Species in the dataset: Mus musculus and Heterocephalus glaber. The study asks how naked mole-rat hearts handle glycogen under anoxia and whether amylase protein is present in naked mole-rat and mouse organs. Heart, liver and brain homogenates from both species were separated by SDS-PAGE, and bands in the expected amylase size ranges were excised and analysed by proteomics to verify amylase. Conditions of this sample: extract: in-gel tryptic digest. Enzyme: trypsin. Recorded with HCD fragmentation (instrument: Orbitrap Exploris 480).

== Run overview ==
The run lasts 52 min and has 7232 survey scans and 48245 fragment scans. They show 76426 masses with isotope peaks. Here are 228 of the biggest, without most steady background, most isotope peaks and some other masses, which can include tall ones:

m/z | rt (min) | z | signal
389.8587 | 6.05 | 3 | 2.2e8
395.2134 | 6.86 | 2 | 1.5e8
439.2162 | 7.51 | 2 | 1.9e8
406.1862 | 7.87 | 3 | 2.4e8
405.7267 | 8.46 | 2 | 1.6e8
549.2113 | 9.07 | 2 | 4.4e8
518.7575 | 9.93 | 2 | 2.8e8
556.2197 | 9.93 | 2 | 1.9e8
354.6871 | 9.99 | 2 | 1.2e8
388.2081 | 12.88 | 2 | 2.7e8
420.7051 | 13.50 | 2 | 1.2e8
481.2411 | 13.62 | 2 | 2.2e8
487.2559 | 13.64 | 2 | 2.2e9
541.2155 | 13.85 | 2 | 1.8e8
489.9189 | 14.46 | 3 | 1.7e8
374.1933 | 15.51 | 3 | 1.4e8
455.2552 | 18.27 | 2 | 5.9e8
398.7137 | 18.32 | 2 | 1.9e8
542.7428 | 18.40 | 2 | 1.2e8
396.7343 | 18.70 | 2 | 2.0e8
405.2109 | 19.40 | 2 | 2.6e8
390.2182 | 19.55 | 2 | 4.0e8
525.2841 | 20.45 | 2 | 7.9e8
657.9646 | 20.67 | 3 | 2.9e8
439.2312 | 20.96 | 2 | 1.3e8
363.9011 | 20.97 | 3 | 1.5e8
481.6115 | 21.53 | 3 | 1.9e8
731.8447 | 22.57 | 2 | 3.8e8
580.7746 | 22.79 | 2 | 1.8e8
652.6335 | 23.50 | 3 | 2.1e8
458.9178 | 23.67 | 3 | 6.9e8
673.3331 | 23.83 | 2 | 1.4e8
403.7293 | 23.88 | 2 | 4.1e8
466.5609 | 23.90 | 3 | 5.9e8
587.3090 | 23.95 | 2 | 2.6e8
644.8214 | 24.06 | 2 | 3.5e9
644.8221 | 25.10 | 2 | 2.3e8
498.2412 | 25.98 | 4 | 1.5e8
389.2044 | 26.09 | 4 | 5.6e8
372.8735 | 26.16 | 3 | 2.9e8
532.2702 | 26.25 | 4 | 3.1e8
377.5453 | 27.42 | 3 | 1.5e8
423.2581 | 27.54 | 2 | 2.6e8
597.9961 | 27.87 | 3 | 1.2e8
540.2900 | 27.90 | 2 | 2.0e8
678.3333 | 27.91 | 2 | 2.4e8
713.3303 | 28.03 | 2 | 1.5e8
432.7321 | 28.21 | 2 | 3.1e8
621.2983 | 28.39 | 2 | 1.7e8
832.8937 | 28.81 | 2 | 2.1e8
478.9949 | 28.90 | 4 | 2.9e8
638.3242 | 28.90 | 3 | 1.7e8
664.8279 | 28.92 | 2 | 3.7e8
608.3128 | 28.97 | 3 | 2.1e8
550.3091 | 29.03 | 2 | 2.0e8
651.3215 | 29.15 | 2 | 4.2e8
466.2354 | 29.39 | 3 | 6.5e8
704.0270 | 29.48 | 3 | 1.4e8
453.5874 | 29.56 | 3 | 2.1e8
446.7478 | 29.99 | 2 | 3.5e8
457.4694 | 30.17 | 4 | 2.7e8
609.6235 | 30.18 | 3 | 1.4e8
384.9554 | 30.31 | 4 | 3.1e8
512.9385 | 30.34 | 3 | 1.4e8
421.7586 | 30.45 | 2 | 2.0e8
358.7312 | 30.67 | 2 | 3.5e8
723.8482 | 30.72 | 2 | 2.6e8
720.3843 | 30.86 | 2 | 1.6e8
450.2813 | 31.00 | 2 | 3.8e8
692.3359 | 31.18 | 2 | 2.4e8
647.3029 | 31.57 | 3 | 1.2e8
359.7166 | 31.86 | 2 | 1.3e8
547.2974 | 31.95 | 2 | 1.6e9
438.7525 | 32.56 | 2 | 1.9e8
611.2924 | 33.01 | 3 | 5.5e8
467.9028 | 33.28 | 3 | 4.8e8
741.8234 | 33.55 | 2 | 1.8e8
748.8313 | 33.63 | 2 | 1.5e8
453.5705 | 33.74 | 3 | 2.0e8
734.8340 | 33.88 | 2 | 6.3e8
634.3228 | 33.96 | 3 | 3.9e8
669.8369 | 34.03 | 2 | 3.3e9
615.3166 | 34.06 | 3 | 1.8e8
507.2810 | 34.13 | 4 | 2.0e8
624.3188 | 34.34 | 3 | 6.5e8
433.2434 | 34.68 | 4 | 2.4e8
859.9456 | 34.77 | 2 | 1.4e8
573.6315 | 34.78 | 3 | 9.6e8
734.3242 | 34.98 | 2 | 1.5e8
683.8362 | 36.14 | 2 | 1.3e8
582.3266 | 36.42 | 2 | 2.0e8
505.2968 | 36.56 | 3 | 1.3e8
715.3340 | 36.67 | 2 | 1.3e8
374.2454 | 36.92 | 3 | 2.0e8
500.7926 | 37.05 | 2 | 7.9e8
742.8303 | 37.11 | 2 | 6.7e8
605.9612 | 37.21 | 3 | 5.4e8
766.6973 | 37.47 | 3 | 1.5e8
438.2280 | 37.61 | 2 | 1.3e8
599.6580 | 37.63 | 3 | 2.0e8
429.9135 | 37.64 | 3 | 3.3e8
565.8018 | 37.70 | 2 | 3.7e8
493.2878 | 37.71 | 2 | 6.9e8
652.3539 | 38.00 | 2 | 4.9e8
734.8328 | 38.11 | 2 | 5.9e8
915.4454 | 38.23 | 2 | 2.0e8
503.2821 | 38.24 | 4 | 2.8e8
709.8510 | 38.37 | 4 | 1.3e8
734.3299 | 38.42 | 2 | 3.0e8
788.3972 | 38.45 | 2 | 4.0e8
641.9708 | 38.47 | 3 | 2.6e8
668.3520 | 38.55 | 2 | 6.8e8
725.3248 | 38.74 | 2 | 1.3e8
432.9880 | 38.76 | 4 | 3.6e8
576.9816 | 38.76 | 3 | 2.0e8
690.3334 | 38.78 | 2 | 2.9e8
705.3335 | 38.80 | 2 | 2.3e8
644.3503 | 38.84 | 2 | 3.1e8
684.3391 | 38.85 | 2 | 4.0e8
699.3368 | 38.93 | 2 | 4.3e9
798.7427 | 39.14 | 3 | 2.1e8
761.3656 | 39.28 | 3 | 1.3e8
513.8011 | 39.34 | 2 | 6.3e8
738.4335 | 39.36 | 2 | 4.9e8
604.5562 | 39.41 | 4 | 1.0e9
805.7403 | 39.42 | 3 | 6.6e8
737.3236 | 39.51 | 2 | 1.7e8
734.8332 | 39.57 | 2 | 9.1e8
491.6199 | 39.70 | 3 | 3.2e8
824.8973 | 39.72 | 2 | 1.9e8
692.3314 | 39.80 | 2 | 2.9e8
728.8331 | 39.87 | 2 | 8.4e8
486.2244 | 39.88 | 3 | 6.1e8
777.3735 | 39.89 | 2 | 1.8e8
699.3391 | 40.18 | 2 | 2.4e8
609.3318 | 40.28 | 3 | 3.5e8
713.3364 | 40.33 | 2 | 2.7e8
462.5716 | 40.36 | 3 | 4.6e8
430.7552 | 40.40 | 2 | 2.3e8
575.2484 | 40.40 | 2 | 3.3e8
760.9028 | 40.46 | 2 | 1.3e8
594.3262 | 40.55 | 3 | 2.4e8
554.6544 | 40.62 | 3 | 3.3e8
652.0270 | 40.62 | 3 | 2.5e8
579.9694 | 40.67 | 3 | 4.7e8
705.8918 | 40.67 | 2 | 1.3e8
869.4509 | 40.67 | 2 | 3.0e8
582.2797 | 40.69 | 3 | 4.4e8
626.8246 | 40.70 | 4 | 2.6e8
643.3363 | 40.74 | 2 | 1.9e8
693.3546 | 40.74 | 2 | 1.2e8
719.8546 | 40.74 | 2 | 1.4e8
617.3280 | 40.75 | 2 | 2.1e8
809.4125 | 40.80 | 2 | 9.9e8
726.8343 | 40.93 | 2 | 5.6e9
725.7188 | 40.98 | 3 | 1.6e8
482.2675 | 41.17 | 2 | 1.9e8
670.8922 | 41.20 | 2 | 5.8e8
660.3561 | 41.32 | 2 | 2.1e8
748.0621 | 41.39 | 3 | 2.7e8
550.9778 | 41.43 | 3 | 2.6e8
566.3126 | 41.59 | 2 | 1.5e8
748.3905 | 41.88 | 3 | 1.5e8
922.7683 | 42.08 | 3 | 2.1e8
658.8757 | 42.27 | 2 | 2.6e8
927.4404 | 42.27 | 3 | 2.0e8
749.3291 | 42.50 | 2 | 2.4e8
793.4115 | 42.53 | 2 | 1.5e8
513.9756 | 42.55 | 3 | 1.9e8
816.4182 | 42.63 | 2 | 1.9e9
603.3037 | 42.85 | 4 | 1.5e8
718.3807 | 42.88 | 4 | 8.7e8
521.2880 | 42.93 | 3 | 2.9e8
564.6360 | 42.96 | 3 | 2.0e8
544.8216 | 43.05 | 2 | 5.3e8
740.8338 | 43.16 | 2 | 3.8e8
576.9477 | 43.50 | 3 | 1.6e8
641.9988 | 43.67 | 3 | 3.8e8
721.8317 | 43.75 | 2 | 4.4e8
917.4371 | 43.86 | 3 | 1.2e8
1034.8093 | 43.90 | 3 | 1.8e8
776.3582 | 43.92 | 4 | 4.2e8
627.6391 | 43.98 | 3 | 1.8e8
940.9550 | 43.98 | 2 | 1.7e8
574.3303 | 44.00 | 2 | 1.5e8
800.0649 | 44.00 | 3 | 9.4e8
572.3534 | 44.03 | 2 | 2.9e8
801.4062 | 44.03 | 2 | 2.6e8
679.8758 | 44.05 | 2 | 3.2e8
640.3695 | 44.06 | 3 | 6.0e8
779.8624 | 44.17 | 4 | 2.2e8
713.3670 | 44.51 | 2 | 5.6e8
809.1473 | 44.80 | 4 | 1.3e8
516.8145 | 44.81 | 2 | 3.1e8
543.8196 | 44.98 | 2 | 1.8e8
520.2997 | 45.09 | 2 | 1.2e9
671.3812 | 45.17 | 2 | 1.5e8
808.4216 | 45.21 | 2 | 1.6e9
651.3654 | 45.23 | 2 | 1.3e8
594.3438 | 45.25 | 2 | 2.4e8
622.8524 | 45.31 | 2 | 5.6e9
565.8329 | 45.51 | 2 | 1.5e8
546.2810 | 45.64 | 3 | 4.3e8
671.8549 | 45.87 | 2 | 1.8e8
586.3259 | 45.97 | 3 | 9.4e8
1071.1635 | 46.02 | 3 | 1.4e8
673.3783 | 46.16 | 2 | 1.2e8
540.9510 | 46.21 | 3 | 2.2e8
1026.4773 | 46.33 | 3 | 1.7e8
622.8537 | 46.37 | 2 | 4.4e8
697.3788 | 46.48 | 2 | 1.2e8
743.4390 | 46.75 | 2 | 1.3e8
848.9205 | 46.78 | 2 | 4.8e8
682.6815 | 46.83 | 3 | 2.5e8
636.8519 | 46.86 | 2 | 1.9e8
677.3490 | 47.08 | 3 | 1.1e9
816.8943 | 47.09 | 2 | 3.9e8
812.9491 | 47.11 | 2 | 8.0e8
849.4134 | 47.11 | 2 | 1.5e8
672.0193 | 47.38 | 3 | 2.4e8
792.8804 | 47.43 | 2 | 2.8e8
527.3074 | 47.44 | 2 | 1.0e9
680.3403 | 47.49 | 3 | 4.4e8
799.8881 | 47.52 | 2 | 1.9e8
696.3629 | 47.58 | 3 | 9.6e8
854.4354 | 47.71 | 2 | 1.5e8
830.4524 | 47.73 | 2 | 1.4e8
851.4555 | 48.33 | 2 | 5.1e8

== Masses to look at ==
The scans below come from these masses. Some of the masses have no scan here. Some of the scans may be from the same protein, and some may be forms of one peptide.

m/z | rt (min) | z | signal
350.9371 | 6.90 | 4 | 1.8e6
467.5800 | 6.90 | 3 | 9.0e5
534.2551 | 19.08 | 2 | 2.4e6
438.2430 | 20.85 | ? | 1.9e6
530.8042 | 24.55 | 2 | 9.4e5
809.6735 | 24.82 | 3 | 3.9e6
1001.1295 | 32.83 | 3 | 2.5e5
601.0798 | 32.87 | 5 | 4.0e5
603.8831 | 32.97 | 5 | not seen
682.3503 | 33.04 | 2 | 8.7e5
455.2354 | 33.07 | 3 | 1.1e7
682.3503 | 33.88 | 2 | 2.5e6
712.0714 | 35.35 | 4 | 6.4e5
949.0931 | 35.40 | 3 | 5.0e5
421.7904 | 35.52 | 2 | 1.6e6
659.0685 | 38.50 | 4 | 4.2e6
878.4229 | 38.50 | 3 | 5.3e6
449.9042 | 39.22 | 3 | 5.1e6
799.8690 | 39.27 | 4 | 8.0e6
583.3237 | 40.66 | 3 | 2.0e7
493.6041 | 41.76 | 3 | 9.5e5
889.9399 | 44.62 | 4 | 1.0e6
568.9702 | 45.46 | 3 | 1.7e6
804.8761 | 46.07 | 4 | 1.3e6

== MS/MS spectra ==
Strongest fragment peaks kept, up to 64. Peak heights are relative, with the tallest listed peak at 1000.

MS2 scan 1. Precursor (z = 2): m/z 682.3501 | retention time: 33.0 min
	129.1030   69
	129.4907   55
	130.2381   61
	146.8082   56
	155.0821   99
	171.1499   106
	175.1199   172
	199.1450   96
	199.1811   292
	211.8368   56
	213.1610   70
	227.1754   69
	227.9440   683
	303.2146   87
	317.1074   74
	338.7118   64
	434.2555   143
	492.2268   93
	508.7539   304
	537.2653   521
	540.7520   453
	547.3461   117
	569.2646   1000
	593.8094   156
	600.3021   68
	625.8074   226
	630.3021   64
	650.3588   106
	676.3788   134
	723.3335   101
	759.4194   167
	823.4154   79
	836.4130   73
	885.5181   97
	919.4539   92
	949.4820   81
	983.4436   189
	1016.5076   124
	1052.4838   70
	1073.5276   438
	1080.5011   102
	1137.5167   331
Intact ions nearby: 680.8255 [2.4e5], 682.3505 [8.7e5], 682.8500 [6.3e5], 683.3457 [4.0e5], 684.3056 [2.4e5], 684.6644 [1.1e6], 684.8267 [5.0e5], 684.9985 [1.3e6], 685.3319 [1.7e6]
Best match: LLGPC[Carbamidomethyl]M[Oxidation]EIMKR
Estimated confidence: 0.99
Also possible: none
Ions assigned: {"y9++": 569.2646, "y9-CH4SO++": 537.2653, "y8++": 540.7520, "y9-CH4SO": 1073.5276, "y9": 1137.5167, "y8-CH4SO++": 508.7539, "a2": 199.1811, "y10++": 625.8074, "y7": 983.4436, "y1": 175.1199, "y6-CH4SO": 759.4194, "y10-CH4SO++": 593.8094, "y3": 434.2555, "y5": 676.3788, "y8-CH4SO": 1016.5076, "y4": 547.3461, "y8": 1080.5011, "internal GP": 155.0821, "y7++": 492.2268, "y7-CH4SO": 919.4539, "y2": 303.2146, "y6": 823.4154, "b2": 227.1754}

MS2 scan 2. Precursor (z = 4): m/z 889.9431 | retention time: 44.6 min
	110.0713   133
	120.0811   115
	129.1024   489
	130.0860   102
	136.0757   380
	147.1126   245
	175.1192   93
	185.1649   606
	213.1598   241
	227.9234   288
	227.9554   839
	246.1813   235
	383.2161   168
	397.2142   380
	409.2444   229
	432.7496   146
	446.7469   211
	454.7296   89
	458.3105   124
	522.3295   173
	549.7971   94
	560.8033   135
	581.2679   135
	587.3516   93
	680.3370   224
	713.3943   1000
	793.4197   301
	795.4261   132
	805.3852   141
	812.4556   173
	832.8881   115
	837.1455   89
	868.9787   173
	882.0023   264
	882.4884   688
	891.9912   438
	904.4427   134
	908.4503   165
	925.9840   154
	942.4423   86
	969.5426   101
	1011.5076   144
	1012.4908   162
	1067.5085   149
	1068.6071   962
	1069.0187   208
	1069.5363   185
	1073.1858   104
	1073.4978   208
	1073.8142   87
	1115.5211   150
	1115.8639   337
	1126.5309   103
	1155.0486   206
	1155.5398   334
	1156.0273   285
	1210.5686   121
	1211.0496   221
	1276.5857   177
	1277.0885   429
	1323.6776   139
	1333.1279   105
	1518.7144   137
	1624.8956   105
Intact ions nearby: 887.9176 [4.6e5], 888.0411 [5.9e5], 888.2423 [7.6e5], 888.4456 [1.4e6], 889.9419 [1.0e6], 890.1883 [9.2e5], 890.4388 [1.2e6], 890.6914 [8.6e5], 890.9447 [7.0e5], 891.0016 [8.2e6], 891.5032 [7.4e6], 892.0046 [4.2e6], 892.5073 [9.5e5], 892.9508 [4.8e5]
Best match: LVKEGEHVIDQGDDGDNFYVIDRGTFDIYVK
Estimated confidence: 0.90
Also possible: none
Ions assigned: {"y12++": 713.3943, "a2": 185.1649, "y1-H2O": 129.1024, "y22++ isotope": 1277.0885, "b7++": 397.2142, "imm Y": 136.0757, "y29+++ isotope": 1115.8639, "b7": 793.4197, "y1": 147.1126, "b2": 213.1598, "y2": 246.1813, "y3": 409.2444, "b8++": 446.7469, "y18++": 1069.0187, "y20++": 1155.0486, "y22++": 1276.5857, "y4": 522.3295, "y29+++": 1115.5211, "y17++": 1011.5076, "b14-NH3": 1518.7144, "b10++": 560.8033, "imm H": 110.0713, "y21-NH3++": 1210.5686, "imm F": 120.0811, "y23++": 1333.1279, "y19++": 1126.5309, "y1-NH3": 130.0860, "y9++": 549.7971}

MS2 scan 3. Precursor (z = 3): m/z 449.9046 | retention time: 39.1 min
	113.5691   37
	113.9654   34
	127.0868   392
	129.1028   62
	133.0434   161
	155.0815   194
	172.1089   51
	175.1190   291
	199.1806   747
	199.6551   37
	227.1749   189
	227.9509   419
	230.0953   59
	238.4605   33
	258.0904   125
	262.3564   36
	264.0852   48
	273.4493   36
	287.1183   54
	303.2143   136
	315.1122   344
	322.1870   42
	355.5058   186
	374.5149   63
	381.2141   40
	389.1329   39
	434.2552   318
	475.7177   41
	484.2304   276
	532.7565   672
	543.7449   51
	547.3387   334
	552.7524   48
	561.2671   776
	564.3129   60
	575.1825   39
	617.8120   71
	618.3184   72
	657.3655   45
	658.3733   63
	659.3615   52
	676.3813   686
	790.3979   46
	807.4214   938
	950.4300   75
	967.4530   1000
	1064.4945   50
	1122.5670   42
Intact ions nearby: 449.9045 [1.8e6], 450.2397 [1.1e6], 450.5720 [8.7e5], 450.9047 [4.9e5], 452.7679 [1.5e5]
Compared with scan 1, this peptide measures about 15.99 Da lighter. Recurring here: that scan's b2, y1, y2, y3, y4 and y5. Moved by the same mass, divided by the ion's charge: scan 1's y6 to 807.4214, y7 to 967.4530, y7++ to 484.2304, y8++ to 532.7565, y9++ to 561.2671.
Best match: LLGPC[Carbamidomethyl]MEIMKR
Estimated confidence: 0.99
Also possible: none
Ions assigned: {"y7": 967.4530, "y6": 807.4214, "y9++": 561.2671, "a2": 199.1806, "y5": 676.3813, "y8++": 532.7565, "internal GP-CO": 127.0868, "internal GPC[Carbamidomethyl]": 315.1122, "y4": 547.3387, "y3": 434.2552, "y1": 175.1190, "y7++": 484.2304, "internal GP": 155.0815, "b2": 227.1749, "y8+++": 355.5058, "imm C(cam)": 133.0434, "y2": 303.2143, "internal PC[Carbamidomethyl]": 258.0904, "y7-NH3": 950.4300, "y10++ isotope": 618.3184, "y10++": 617.8120, "y9+++": 374.5149, "y5-H2O": 658.3733, "internal PC[Carbamidomethyl]-CO": 230.0953, "y5-NH3": 659.3615, "y9-NH3++": 552.7524, "y6-NH3": 790.3979, "y7-NH3++": 475.7177, "internal PC[Carbamidomethyl]M": 389.1329}

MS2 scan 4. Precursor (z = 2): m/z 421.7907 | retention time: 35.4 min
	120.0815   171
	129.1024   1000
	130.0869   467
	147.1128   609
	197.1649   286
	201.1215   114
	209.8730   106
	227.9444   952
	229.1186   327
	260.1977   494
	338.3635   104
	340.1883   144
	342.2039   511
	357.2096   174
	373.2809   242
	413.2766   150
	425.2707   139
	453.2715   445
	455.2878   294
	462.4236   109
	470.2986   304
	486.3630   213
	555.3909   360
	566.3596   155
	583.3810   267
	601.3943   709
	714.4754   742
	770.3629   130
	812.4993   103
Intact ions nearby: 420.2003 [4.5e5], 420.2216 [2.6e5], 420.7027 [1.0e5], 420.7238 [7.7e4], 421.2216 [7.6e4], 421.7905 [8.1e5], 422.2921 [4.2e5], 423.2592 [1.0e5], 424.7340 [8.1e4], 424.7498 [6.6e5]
Best match: KIDILLK
Estimated confidence: 0.85
Also possible: KLDLLLK, probability 0.10
Mass alone cannot separate the I and L versions.
Ions assigned (first sequence): {"y1-H2O": 129.1024, "y6": 714.4754, "y5": 601.3943, "y1": 147.1128, "internal IDI": 342.2039, "y2": 260.1977, "y1-NH3": 130.0869, "b4-NH3": 453.2715, "internal ID": 229.1186, "b4": 470.2986, "internal IDIL": 455.2878, "b5": 583.3810, "y3": 373.2809, "y4": 486.3630, "b3": 357.2096, "b5-NH3": 566.3596, "p-NH3++": 413.2766, "b3-NH3": 340.1883, "internal ID-CO": 201.1215}

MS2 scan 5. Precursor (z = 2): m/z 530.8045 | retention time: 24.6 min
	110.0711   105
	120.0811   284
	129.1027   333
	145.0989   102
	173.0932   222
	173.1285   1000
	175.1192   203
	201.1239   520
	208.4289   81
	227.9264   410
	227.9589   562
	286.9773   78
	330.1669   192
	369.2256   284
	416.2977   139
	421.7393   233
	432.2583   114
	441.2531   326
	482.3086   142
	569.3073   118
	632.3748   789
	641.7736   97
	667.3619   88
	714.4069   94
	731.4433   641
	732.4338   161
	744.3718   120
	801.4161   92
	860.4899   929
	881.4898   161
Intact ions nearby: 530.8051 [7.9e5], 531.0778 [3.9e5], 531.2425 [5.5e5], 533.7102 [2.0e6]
Best match: SLEVSERLK
Estimated confidence: 0.99
Also possible: none
Ions assigned: {"a2": 173.1285, "y7": 860.4899, "y5": 632.3748, "y6": 731.4433, "b2": 201.1239, "y1-H2O": 129.1027, "y7-H2O++": 421.7393, "b3": 330.1669, "y3": 416.2977, "b7": 801.4161}

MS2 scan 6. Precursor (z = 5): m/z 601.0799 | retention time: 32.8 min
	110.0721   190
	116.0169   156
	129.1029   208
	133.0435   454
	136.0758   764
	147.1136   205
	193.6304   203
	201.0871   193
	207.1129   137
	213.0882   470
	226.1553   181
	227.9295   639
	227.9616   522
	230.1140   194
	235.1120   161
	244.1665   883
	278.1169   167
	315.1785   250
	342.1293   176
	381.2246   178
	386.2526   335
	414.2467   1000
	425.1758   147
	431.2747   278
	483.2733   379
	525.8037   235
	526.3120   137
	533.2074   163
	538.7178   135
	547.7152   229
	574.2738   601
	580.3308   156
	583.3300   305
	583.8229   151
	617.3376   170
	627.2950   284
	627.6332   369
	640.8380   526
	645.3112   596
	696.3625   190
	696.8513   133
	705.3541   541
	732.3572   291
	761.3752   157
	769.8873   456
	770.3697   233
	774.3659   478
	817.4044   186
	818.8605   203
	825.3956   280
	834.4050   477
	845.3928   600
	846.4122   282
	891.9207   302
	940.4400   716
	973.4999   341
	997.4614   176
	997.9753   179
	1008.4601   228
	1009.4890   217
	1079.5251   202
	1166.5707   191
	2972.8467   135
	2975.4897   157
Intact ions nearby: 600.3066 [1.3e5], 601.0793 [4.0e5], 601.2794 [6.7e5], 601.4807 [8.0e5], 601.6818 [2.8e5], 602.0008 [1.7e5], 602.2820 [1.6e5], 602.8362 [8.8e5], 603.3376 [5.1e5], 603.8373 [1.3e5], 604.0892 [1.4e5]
Best match: RASVC[Carbamidomethyl]AEAYNPDEEEDDAESRIIHPK
Estimated confidence: 0.99
Also possible: none
Ions assigned: {"b4": 414.2467, "y2": 244.1665, "imm Y": 136.0758, "y16++": 940.4400, "b5": 574.2738, "b8": 845.3928, "b6": 645.3112, "y12++": 705.3541, "y11++": 640.8380, "b7": 774.3659, "y14++": 834.4050, "internal PD": 213.0882, "y13++": 769.8873, "imm C(cam)": 133.0435, "y16+++ isotope": 627.6332, "a4": 386.2526, "y10++": 583.3300, "y15++": 891.9207, "y16+++": 627.2950, "y14-H2O++": 825.3956, "b3": 315.1785, "y9++": 525.8037, "b9": 1008.4601, "y1-H2O": 129.1029, "y1": 147.1136, "internal AE": 201.0871, "imm H": 110.0721, "y12-H2O++": 696.3625, "a8": 817.4044, "y2-H2O": 226.1553, "y3": 381.2246, "y17++": 997.4614, "internal PDE": 342.1293, "internal YN": 278.1169, "y13-NH3++": 761.3752, "y12-NH3++": 696.8513}

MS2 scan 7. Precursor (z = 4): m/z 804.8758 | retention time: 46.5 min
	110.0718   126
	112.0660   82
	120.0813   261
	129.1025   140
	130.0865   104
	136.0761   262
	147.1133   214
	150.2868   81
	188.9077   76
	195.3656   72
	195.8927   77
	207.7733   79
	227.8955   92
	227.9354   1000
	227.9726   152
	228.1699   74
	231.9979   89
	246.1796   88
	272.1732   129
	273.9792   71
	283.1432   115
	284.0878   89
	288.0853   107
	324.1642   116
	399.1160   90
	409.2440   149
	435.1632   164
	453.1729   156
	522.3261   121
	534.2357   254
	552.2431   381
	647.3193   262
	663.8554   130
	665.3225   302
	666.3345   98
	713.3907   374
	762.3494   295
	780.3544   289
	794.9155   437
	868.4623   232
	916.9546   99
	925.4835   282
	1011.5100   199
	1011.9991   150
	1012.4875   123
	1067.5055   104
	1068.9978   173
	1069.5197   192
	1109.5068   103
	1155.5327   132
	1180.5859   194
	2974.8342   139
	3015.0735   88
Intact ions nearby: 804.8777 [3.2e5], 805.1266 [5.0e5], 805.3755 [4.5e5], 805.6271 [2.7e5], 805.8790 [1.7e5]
Relative to scan 2, this peptide measures about 340.27 Da lighter. Recurring here: scan 2's y1, y2, y3, y4, y12++, y17++ and y18++.
Best match: EGEHVIDQGDDGDNFYVIDRGTFDIYVK
Estimated confidence: 0.99
Also possible: none
Ions assigned: {"y13++": 794.9155, "b5": 552.2431, "y12++": 713.3907, "b6": 665.3225, "b7-H2O": 762.3494, "b7": 780.3544, "y15++": 925.4835, "imm Y": 136.0761, "b6-H2O": 647.3193, "imm F": 120.0813, "b5-H2O": 534.2357, "y14++": 868.4623, "y1": 147.1133, "y17++": 1011.5100, "y18++": 1068.9978, "b4-H2O": 435.1632, "b4": 453.1729, "y3": 409.2440, "y1-H2O": 129.1025, "y11++": 663.8554, "imm H": 110.0718, "y4": 522.3261, "b6-H2O++": 324.1642, "internal GDD": 288.0853, "y1-NH3": 130.0865, "y15-NH3++": 916.9546, "y2": 246.1796, "y2-H2O": 228.1699}

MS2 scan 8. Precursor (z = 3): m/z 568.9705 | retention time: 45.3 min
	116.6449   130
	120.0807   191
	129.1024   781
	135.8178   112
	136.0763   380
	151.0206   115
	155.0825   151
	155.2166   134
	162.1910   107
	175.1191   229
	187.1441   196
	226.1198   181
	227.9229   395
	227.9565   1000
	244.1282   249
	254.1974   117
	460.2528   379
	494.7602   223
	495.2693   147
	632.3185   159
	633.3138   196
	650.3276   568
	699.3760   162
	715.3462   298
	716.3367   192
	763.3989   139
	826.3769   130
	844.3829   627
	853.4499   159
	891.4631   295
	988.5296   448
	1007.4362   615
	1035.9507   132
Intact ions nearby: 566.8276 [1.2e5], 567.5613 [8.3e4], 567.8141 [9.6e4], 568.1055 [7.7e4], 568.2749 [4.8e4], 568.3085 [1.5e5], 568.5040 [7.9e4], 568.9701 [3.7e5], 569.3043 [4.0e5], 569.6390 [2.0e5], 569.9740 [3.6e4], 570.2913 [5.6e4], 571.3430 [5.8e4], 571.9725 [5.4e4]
Best match: AATITATSPGALW[Trp->Kynurenin]GLDR
Estimated confidence: 0.40
Also possible: something else, probability 0.60
Ions assigned: {"y5": 650.3276, "y9": 988.5296, "y4": 460.2528, "y8": 891.4631, "b3": 244.1282, "y1": 175.1191, "y9++": 494.7602, "b3-H2O": 226.1198, "b8-H2O": 699.3760, "y5-H2O": 632.3185, "b10-H2O": 853.4499, "y6": 763.3989}

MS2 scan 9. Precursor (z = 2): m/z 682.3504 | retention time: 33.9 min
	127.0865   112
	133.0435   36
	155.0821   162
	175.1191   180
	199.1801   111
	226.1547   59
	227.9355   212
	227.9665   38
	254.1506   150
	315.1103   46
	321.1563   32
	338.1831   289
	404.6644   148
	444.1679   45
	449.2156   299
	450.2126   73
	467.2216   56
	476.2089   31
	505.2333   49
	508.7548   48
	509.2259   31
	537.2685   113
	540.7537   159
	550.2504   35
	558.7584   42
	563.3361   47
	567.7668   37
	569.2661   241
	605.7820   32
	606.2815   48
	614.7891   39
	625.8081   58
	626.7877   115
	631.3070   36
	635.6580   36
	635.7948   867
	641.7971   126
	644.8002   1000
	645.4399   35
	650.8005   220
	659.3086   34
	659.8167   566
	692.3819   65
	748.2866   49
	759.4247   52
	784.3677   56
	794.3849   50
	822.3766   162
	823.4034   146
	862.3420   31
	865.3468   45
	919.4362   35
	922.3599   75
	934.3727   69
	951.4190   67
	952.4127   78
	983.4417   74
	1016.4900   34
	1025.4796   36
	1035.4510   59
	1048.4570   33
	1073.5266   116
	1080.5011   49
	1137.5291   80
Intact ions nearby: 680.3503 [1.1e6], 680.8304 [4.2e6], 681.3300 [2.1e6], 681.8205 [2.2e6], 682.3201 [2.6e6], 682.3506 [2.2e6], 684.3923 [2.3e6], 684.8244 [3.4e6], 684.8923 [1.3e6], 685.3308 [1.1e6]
Same precursor as scan 1. A modification may sit on another residue here, which would move the fragments between the two sites. Recurring here: that scan's y1, y7, y8, y8++, y9, y9++ and y10++.
Best match: LLGPC[Carbamidomethyl]MEIM[Oxidation]KR
Estimated confidence: 0.99
Also possible: none
Ions assigned: {"y5-NH3++": 338.1831, "y9++": 569.2661, "y1": 175.1191, "y8++": 540.7537, "y9-CH4SO": 1073.5266, "y9-CH4SO++": 537.2685, "a2": 199.1801, "y9": 1137.5291, "y7": 983.4417, "y5": 692.3819, "y10++": 625.8081, "y6-CH4SO": 759.4247, "y8": 1080.5011, "y8-CH4SO++": 508.7548, "y4": 563.3361, "imm C(cam)": 133.0435}

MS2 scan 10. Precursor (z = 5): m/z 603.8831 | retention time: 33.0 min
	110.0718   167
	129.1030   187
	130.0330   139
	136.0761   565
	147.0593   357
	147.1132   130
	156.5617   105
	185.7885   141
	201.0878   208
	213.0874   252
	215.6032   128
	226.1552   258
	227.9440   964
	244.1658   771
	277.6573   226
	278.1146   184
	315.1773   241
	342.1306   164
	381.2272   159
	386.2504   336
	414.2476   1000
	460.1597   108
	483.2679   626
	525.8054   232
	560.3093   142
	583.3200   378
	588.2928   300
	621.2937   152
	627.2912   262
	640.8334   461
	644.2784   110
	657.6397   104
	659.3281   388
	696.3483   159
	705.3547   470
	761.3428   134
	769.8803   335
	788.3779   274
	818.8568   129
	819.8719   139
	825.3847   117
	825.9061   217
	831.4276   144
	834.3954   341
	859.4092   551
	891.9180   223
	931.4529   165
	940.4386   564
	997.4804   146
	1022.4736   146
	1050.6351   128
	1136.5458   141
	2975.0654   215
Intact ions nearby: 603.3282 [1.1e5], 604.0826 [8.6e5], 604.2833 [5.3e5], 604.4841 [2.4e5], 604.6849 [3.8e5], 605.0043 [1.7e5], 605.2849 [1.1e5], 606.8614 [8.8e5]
Relative to scan 6, the neutral mass is about 14.02 Da heavier. The peaks in common include that scan's y10++, y11++, y12++, y13++, y14++, y15++, y16++ and y16+++. Moved by the same mass: that scan's b5 to 588.2928, b6 to 659.3281, b7 to 788.3779, b8 to 859.4092, b9 to 1022.4736.
Best match: RASVC[Propionamide]AEAYNPDEEEDDAESRIIHPK
Estimated confidence: 0.90
Also possible: none
Ions assigned: {"b4": 414.2476, "y2": 244.1658, "imm Y": 136.0761, "y16++": 940.4386, "b8": 859.4092, "y12++": 705.3547, "y11++": 640.8334, "b6": 659.3281, "y10++": 583.3200, "y14++": 834.3954, "a4": 386.2504, "y13++": 769.8803, "b5": 588.2928, "b7": 788.3779, "y16+++": 627.2912, "y2-H2O": 226.1552, "internal PD": 213.0874, "b3": 315.1773, "y9++": 525.8054, "y15++": 891.9180, "internal AE": 201.0878, "y1-H2O": 129.1030, "internal YN": 278.1146, "imm H": 110.0718, "internal PDE": 342.1306, "y3": 381.2272, "y12-H2O++": 696.3483, "b9": 1022.4736, "y1": 147.1132, "y14-H2O++": 825.3847}

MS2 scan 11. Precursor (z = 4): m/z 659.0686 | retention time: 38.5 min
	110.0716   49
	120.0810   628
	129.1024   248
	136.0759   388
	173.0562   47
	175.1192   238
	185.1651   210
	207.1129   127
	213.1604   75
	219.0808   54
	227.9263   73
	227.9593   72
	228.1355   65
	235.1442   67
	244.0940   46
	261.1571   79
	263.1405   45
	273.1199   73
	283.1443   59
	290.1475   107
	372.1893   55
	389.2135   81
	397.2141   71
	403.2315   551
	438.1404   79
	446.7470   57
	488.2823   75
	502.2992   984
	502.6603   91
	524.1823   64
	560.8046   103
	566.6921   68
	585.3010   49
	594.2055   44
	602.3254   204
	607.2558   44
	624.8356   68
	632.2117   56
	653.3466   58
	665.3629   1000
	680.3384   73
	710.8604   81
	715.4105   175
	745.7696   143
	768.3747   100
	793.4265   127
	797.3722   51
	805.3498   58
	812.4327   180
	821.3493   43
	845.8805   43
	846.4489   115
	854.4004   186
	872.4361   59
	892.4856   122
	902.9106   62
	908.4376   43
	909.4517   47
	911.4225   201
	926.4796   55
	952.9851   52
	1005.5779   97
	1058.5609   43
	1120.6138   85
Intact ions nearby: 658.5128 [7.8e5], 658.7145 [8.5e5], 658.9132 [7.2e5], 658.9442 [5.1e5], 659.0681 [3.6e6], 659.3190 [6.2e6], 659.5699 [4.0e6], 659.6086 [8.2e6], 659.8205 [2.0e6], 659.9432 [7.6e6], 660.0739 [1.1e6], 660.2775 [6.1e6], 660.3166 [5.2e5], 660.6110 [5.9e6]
Against scan 2, this peptide measures about 923.50 Da lighter. Shared peaks include that scan's b2, b7, b7++, b8++ and b10++.
Best match: LVKEGEHVIDQGDDGDNFYVIDR
Estimated confidence: 0.99
Also possible: none
Ions assigned: {"y5": 665.3629, "y4": 502.2992, "imm F": 120.0810, "y3": 403.2315, "imm Y": 136.0759, "y1": 175.1192, "a2": 185.1651, "b17++": 911.4225, "b16++": 854.4004, "y6": 812.4327, "b7": 793.4265, "b8": 892.4856, "y2": 290.1475, "b10++": 560.8046, "b14++": 768.3747, "b9": 1005.5779, "b10": 1120.6138, "b13++": 710.8604, "b2": 213.1604, "y2-NH3": 273.1199, "b7++": 397.2141, "b11++": 624.8356, "internal YV-CO": 235.1442, "b17-NH3++": 902.9106, "b12++": 653.3466, "b8++": 446.7470, "y7": 926.4796, "imm H": 110.0716, "y7-NH3": 909.4517, "internal GD": 173.0562, "internal DQ": 244.0940, "internal YV": 263.1405, "b16-NH3++": 845.8805}

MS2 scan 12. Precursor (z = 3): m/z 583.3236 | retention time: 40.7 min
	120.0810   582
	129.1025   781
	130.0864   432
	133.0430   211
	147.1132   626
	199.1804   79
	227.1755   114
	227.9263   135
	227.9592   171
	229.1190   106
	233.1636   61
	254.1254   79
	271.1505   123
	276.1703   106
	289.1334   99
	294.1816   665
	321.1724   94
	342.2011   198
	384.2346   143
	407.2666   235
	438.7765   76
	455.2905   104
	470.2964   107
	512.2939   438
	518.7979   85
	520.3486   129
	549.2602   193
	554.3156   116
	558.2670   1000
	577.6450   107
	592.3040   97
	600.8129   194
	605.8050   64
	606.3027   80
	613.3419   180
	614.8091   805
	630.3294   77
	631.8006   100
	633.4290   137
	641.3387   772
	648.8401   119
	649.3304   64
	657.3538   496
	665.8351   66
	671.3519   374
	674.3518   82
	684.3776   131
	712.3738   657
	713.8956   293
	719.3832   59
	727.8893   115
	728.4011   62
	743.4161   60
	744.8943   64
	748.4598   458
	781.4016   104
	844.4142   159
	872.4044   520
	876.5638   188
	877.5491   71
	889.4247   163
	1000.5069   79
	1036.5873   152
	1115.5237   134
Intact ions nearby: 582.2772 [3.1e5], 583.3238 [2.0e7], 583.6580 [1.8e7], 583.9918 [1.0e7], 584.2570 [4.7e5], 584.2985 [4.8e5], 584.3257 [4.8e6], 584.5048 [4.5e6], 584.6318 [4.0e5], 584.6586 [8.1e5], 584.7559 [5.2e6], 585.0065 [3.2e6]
Best match: NRLQEAC[Carbamidomethyl]KDILLFK
Estimated confidence: 0.99
Also possible: none
Ions assigned: {"b9++": 558.2670, "b10++": 614.8091, "y1-H2O": 129.1025, "b5": 641.3387, "y2": 294.1816, "b6": 712.3738, "y1": 147.1132, "imm F": 120.0810, "b7": 872.4044, "y6": 748.4598, "b4": 512.2939, "y1-NH3": 130.0864, "b11++": 671.3519, "y3": 407.2666, "imm C(cam)": 133.0430, "internal DIL": 342.2011, "b9-H2O++": 549.2602, "y7": 876.5638, "a5": 613.3419, "a7": 844.4142, "y8": 1036.5873, "b3": 384.2346, "y5": 633.4290, "b9": 1115.5237, "a6": 684.3776, "y4": 520.3486, "b2": 271.1505, "y9++": 554.3156, "b12++": 727.8893, "internal IL": 227.1755, "internal KDIL": 470.2964, "p-NH3+++": 577.6450, "internal DI": 229.1190, "y2-H2O": 276.1703, "internal C[Carbamidomethyl]K": 289.1334, "b5++": 321.1724, "y8++": 518.7979, "y11-NH3++": 674.3518, "b10-NH3++": 606.3027, "internal IL-CO": 199.1804, "b2-NH3": 254.1254, "b8": 1000.5069, "y7++": 438.7765, "b10-H2O++": 605.8050, "b12-NH3++": 719.3832}

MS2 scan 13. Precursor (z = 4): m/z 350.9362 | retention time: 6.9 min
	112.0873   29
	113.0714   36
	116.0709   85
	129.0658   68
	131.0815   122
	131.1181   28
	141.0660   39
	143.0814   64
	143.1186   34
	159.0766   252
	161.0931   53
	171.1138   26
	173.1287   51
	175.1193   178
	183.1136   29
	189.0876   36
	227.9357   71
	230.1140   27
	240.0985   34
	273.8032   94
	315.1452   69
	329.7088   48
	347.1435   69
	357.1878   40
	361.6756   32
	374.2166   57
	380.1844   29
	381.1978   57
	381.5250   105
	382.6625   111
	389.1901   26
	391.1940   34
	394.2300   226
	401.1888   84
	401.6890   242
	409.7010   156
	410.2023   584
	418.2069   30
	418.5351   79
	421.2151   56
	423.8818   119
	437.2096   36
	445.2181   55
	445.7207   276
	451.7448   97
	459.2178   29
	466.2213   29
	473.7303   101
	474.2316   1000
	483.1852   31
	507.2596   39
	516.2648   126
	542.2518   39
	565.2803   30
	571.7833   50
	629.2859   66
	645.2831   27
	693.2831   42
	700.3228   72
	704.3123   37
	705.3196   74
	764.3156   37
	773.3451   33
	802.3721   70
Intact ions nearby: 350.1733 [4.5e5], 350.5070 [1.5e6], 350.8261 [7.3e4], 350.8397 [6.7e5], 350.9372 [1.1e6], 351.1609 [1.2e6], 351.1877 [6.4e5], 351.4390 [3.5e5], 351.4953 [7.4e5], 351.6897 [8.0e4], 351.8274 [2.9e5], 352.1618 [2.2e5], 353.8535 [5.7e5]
Best match: LQQEN[Deamidated]ERKGAAR
Estimated confidence: 0.85
Also possible: something else, probability 0.15
Ions assigned: {"y7++": 394.2300, "y1": 175.1193, "y9++": 516.2648, "y8++": 451.7448, "y4": 374.2166, "y10-NH3++": 571.7833, "y6++": 329.7088, "y4-NH3": 357.1878, "y9-H2O++": 507.2596, "imm R-NH3": 112.0873}

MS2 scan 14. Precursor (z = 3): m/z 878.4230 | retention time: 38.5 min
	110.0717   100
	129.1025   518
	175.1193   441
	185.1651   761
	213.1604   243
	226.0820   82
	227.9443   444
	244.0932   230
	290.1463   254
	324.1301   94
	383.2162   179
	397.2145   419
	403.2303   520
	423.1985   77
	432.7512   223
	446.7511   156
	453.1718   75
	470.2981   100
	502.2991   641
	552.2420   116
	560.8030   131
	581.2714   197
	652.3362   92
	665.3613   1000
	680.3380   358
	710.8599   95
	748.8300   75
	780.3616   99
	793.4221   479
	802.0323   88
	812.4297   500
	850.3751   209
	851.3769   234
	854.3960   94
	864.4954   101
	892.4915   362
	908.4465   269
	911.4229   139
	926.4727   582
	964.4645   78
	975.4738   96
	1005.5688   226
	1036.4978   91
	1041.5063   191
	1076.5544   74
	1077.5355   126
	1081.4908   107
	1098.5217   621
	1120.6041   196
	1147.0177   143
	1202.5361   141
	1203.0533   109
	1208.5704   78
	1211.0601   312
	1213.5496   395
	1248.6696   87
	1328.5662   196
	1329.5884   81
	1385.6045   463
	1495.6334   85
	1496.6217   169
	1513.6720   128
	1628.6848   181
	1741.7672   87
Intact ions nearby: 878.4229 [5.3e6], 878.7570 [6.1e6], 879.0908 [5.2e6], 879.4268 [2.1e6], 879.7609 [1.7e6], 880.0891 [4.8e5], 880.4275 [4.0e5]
Same neutral mass as scan 11, in a different charge state and at about the same time. Shared peaks include that scan's b17++, y1, y2, y3, y4, y5, y6 and y7.
Best match: LVKEGEHVIDQGDDGDNFYVIDR
Estimated confidence: 0.99
Also possible: none
Ions assigned: {"y5": 665.3613, "a2": 185.1651, "y4": 502.2991, "y9": 1098.5217, "y7": 926.4727, "y3": 403.2303, "y6": 812.4297, "b7": 793.4221, "y12": 1385.6045, "y1": 175.1193, "b7++": 397.2145, "y10": 1213.5496, "b8": 892.4915, "y21++": 1211.0601, "y2": 290.1463, "b2": 213.1604, "internal DQ": 244.0932, "b9": 1005.5688, "y11": 1328.5662, "b10": 1120.6041, "y8": 1041.5063, "y14": 1628.6848, "y13-NH3": 1496.6217, "b8++": 446.7511, "y20++": 1147.0177, "y21-NH3++": 1202.5361, "b17++": 911.4229, "b10++": 560.8030, "y13": 1513.6720, "y9-NH3": 1081.4908, "a8": 864.4954, "b4": 470.2981, "imm H": 110.0717, "b13++": 710.8599, "internal GEH": 324.1301, "b16++": 854.3960, "y15": 1741.7672, "b11": 1248.6696, "y13-H2O": 1495.6334, "internal GEHV": 423.1985, "internal EGEH": 453.1718, "y13-NH3++": 748.8300}

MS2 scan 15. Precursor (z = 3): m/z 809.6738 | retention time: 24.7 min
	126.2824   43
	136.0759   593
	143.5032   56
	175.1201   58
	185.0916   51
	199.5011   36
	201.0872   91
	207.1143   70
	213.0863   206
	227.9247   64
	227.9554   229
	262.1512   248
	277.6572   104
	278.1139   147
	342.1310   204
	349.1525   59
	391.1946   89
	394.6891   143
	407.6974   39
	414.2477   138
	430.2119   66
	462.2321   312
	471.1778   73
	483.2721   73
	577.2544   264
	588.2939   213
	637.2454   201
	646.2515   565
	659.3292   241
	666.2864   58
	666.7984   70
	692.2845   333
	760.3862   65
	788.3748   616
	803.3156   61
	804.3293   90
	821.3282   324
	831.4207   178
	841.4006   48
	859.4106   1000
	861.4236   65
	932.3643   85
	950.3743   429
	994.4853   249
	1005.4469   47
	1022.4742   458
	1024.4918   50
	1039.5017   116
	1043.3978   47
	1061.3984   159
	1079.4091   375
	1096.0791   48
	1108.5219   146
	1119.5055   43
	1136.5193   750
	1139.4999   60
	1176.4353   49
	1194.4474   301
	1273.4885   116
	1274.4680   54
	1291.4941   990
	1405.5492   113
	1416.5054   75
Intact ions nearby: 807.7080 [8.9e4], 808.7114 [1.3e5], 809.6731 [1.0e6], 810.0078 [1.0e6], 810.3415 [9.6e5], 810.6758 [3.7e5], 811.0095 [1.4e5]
Against scan 10, the neutral mass is about 588.38 Da lighter. Recurring here: scan 10's b4, b5, b6, b7, b8 and b9. Shifted by that mass, divided by the ion's charge: scan 10's y16++ to 646.2515 (y11++ here).
Best match: RASVC[Propionamide]AEAYNPDEEEDDAESR
Estimated confidence: 0.90
Also possible: none
Ions assigned: {"b8": 859.4106, "y11": 1291.4941, "b10": 1136.5193, "b7": 788.3748, "imm Y": 136.0759, "y11++": 646.2515, "b9": 1022.4742, "y8": 950.3743, "y9": 1079.4091, "y6": 692.2845, "y7": 821.3282, "y4": 462.2321, "y10": 1194.4474, "y5": 577.2544, "a9": 994.4853, "y2": 262.1512, "b6": 659.3292, "b5": 588.2939, "internal PD": 213.0863, "internal PDE": 342.1310, "y11-H2O++": 637.2454, "a8": 831.4207, "y9-H2O": 1061.3984, "internal YN": 278.1139, "a10": 1108.5219, "b7++": 394.6891, "b4": 414.2477, "y11-H2O": 1273.4885, "y12": 1405.5492, "internal AE": 201.0872, "y3": 391.1946, "y8-H2O": 932.3643, "b8++": 430.2119, "y7-H2O": 803.3156, "internal AYN": 349.1525, "y1": 175.1201, "b12-NH3++": 666.2864, "y11-NH3": 1274.4680, "internal PD-CO": 185.0916, "y10-H2O": 1176.4353, "b8-H2O": 841.4006, "b9-NH3": 1005.4469}

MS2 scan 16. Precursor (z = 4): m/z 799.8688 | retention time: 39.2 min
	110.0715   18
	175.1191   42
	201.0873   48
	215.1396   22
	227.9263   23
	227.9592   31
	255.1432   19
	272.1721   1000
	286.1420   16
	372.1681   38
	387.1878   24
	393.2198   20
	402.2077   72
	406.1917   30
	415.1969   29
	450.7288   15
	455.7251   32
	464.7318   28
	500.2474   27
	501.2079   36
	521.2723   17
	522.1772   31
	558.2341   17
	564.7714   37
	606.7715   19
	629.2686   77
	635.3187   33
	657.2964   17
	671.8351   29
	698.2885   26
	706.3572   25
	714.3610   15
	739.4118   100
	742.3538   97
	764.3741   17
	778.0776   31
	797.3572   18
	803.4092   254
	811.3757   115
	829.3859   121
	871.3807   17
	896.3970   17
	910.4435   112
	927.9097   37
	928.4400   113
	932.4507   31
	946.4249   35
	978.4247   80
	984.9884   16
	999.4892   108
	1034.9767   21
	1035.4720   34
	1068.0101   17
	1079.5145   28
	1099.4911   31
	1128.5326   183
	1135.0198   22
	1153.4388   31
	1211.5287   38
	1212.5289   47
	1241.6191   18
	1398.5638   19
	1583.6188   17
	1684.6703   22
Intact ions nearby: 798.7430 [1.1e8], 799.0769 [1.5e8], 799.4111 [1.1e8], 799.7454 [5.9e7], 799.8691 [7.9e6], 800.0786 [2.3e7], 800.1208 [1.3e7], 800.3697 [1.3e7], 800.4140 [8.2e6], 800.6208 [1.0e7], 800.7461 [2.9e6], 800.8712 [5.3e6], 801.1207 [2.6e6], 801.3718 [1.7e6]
Best match: C[Carbamidomethyl]DGVGRC[Carbamidomethyl]VGNYDNRGSFGELALM[Oxidation]YNTPR as its M+2 isotope
Estimated confidence: 0.40
Also possible: something else, probability 0.60
Ions assigned: {"y2": 272.1721, "y7": 910.4435, "y1": 175.1191, "y7++": 455.7251, "y2-NH3": 255.1432, "y6": 797.3572, "y12++": 714.3610}

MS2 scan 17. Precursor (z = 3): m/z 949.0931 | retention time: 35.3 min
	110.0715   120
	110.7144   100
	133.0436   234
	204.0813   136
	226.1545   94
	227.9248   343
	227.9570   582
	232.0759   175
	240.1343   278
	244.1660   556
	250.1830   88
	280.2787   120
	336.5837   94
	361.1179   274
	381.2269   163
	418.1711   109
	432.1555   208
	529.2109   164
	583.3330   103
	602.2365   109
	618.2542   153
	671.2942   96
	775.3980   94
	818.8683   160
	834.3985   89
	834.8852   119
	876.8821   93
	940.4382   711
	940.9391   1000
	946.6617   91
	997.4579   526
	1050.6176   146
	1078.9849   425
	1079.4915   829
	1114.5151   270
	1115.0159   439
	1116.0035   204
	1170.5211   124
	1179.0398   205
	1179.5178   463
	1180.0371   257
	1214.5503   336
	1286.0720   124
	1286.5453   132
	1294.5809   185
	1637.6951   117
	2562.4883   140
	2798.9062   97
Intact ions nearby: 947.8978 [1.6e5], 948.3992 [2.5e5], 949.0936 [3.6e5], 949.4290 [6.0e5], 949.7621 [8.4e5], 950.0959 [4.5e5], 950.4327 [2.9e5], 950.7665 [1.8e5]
Against scan 6, this peptide measures about 156.11 Da lighter. Recurring here: that scan's y2, y3, y14++, y16++ and y17++. Shifted by that mass: scan 6's b5 to 418.1711 (b4 here), b7 to 618.2542 (b6 here).
Best match: ASVC[Carbamidomethyl]AEAYNPDEEEDDAESRIIHPK
Estimated confidence: 0.90
Also possible: none
Ions assigned: {"y16++ isotope": 940.9391, "y18++ isotope": 1079.4915, "y16++": 940.4382, "y2": 244.1660, "y17++": 997.4579, "y19++ isotope": 1115.0159, "y18++": 1078.9849, "y21++": 1214.5503, "b3-H2O": 240.1343, "internal C[Carbamidomethyl]AE": 361.1179, "y19++": 1114.5151, "imm C(cam)": 133.0436, "internal C[Carbamidomethyl]AEA": 432.1555, "y20++": 1179.0398, "y22++": 1294.5809, "y3": 381.2269, "b6": 618.2542, "y9": 1050.6176, "y20-NH3++": 1170.5211, "y22-NH3++": 1286.0720, "imm H": 110.0715, "b4": 418.1711, "b7-H2O": 671.2942, "y2-H2O": 226.1545, "y14++": 834.3985}

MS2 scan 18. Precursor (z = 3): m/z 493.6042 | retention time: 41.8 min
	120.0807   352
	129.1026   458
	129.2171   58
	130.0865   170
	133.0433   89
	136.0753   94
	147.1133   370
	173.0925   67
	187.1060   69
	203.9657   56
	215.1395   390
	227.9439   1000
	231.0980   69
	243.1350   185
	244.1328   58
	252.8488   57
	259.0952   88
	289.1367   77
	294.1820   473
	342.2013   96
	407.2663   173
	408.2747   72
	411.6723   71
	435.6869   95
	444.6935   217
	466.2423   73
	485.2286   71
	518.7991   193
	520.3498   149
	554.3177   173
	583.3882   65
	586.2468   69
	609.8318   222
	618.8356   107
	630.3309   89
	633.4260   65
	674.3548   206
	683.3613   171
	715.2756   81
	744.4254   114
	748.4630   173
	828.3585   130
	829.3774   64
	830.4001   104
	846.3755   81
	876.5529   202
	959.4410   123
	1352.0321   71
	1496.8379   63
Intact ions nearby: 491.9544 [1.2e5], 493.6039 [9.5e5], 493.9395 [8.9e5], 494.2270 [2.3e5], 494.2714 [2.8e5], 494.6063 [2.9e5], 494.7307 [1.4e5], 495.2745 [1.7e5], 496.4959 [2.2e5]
Relative to scan 12, this peptide measures about 269.16 Da lighter. The peaks in common include that scan's y1, y2, y3, y4, y6, y7, y8++ and y9++. Shifted by that mass: scan 12's b4 to 243.1350 (b2 here), b9 to 846.3755 (b7 here).
Best match: LQ[Deamidated]EAC[Carbamidomethyl]KDILLFK
Estimated confidence: 0.99
Also possible: none
Ions assigned: {"y2": 294.1820, "y1-H2O": 129.1026, "a2": 215.1395, "y1": 147.1133, "imm F": 120.0807, "y10-H2O++": 609.8318, "y11-H2O++": 674.3548, "y7": 876.5529, "y8++": 518.7991, "b2": 243.1350, "y9++": 554.3177, "y3": 407.2663, "y6": 748.4630, "y11++": 683.3613, "y1-NH3": 130.0865, "y4": 520.3498, "b7-H2O": 828.3585, "b8": 959.4410, "y10++": 618.8356, "internal DIL": 342.2013, "imm C(cam)": 133.0433, "internal Q[Deamidated]E": 259.0952, "b7": 846.3755, "internal Q[Deamidated]E-CO": 231.0980}

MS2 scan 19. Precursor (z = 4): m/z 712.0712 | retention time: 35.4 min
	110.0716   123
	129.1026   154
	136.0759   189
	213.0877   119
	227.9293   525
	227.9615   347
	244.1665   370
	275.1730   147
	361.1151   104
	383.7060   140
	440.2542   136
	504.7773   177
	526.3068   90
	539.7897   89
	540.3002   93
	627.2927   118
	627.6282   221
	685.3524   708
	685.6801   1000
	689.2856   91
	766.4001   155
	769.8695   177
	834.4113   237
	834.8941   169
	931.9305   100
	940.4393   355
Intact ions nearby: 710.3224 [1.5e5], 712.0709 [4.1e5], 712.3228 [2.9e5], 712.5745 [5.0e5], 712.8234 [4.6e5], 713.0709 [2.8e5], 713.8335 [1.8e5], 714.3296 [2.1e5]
Same neutral mass as scan 17, at another charge and at about the same time. Shared peaks include scan 17's y2, y14++ and y16++.
Best match: ASVC[Carbamidomethyl]AEAYNPDEEEDDAESRIIHPK
Estimated confidence: 0.60
Also possible: something else, probability 0.40
Ions assigned: {"y2": 244.1665, "y16++": 940.4393, "y14++": 834.4113, "y16+++ isotope": 627.6282, "imm Y": 136.0759, "y13++": 769.8695, "y1-H2O": 129.1026, "imm H": 110.0716, "y16+++": 627.2927, "internal C[Carbamidomethyl]AE": 361.1151, "y16-NH3++": 931.9305, "b7": 689.2856}

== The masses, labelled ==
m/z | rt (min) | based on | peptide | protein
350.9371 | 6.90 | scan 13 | LQQEN[Deamidated]ERKGAAR | Prkar2b
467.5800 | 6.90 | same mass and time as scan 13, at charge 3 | LQQEN[Deamidated]ERKGAAR | Prkar2b
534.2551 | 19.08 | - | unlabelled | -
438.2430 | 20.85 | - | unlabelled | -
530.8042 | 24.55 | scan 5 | SLEVSERLK | Prkar2b
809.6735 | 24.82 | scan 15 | RASVC[Propionamide]AEAYNPDEEEDDAESR | Prkar2b
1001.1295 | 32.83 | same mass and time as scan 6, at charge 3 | RASVC[Carbamidomethyl]AEAYNPDEEEDDAESRIIHPK | Prkar2b
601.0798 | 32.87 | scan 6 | RASVC[Carbamidomethyl]AEAYNPDEEEDDAESRIIHPK | Prkar2b
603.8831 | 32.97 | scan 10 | RASVC[Propionamide]AEAYNPDEEEDDAESRIIHPK | Prkar2b
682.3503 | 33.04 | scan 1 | LLGPC[Carbamidomethyl]M[Oxidation]EIMKR | Prkar2b
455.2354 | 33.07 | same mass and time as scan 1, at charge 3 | LLGPC[Carbamidomethyl]M[Oxidation]EIMKR | Prkar2b
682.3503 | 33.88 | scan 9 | LLGPC[Carbamidomethyl]MEIM[Oxidation]KR | Prkar2b
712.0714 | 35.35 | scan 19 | ASVC[Carbamidomethyl]AEAYNPDEEEDDAESRIIHPK (uncertain) | Prkar2b, if the peptide is right
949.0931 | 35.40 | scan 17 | ASVC[Carbamidomethyl]AEAYNPDEEEDDAESRIIHPK | Prkar2b
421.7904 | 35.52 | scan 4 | KIDILLK | Atg12
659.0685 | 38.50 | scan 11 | LVKEGEHVIDQGDDGDNFYVIDR | Prkar2b
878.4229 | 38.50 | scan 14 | LVKEGEHVIDQGDDGDNFYVIDR | Prkar2b
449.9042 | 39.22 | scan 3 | LLGPC[Carbamidomethyl]MEIMKR | Prkar2b
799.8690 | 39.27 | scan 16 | C[Carbamidomethyl]DGVGRC[Carbamidomethyl]VGNYDNRGSFGELALM[Oxidation]YNTPR as its M+2 isotope (only a guess) | Prkar2b, if the peptide is right
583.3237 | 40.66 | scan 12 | NRLQEAC[Carbamidomethyl]KDILLFK | Prkar2b
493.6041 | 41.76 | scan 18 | LQ[Deamidated]EAC[Carbamidomethyl]KDILLFK | Prkar2b (or a close relative)
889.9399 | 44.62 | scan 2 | LVKEGEHVIDQGDDGDNFYVIDRGTFDIYVK | Prkar2b
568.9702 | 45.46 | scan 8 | AATITATSPGALW[Trp->Kynurenin]GLDR (only a guess) | Prkar2b, if the peptide is right
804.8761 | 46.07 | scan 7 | EGEHVIDQGDDGDNFYVIDRGTFDIYVK | Prkar2b

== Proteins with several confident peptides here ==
- Scans 1, 2, 3, 5, 6, 7, 9, 10, 11, 12, 13, 14, 15, 17 and 18: 11 peptides of cAMP-dependent protein kinase type II-beta regulatory subunit (Prkar2b, P31324, Mus musculus). These scans cover residues 39-50, 110-135, 141-154, 172-202, 277-285 and 382-392 of its 416 residues. 1 of the peptides could also come from a close relative. Scans 8, 16 and 19 may belong here too.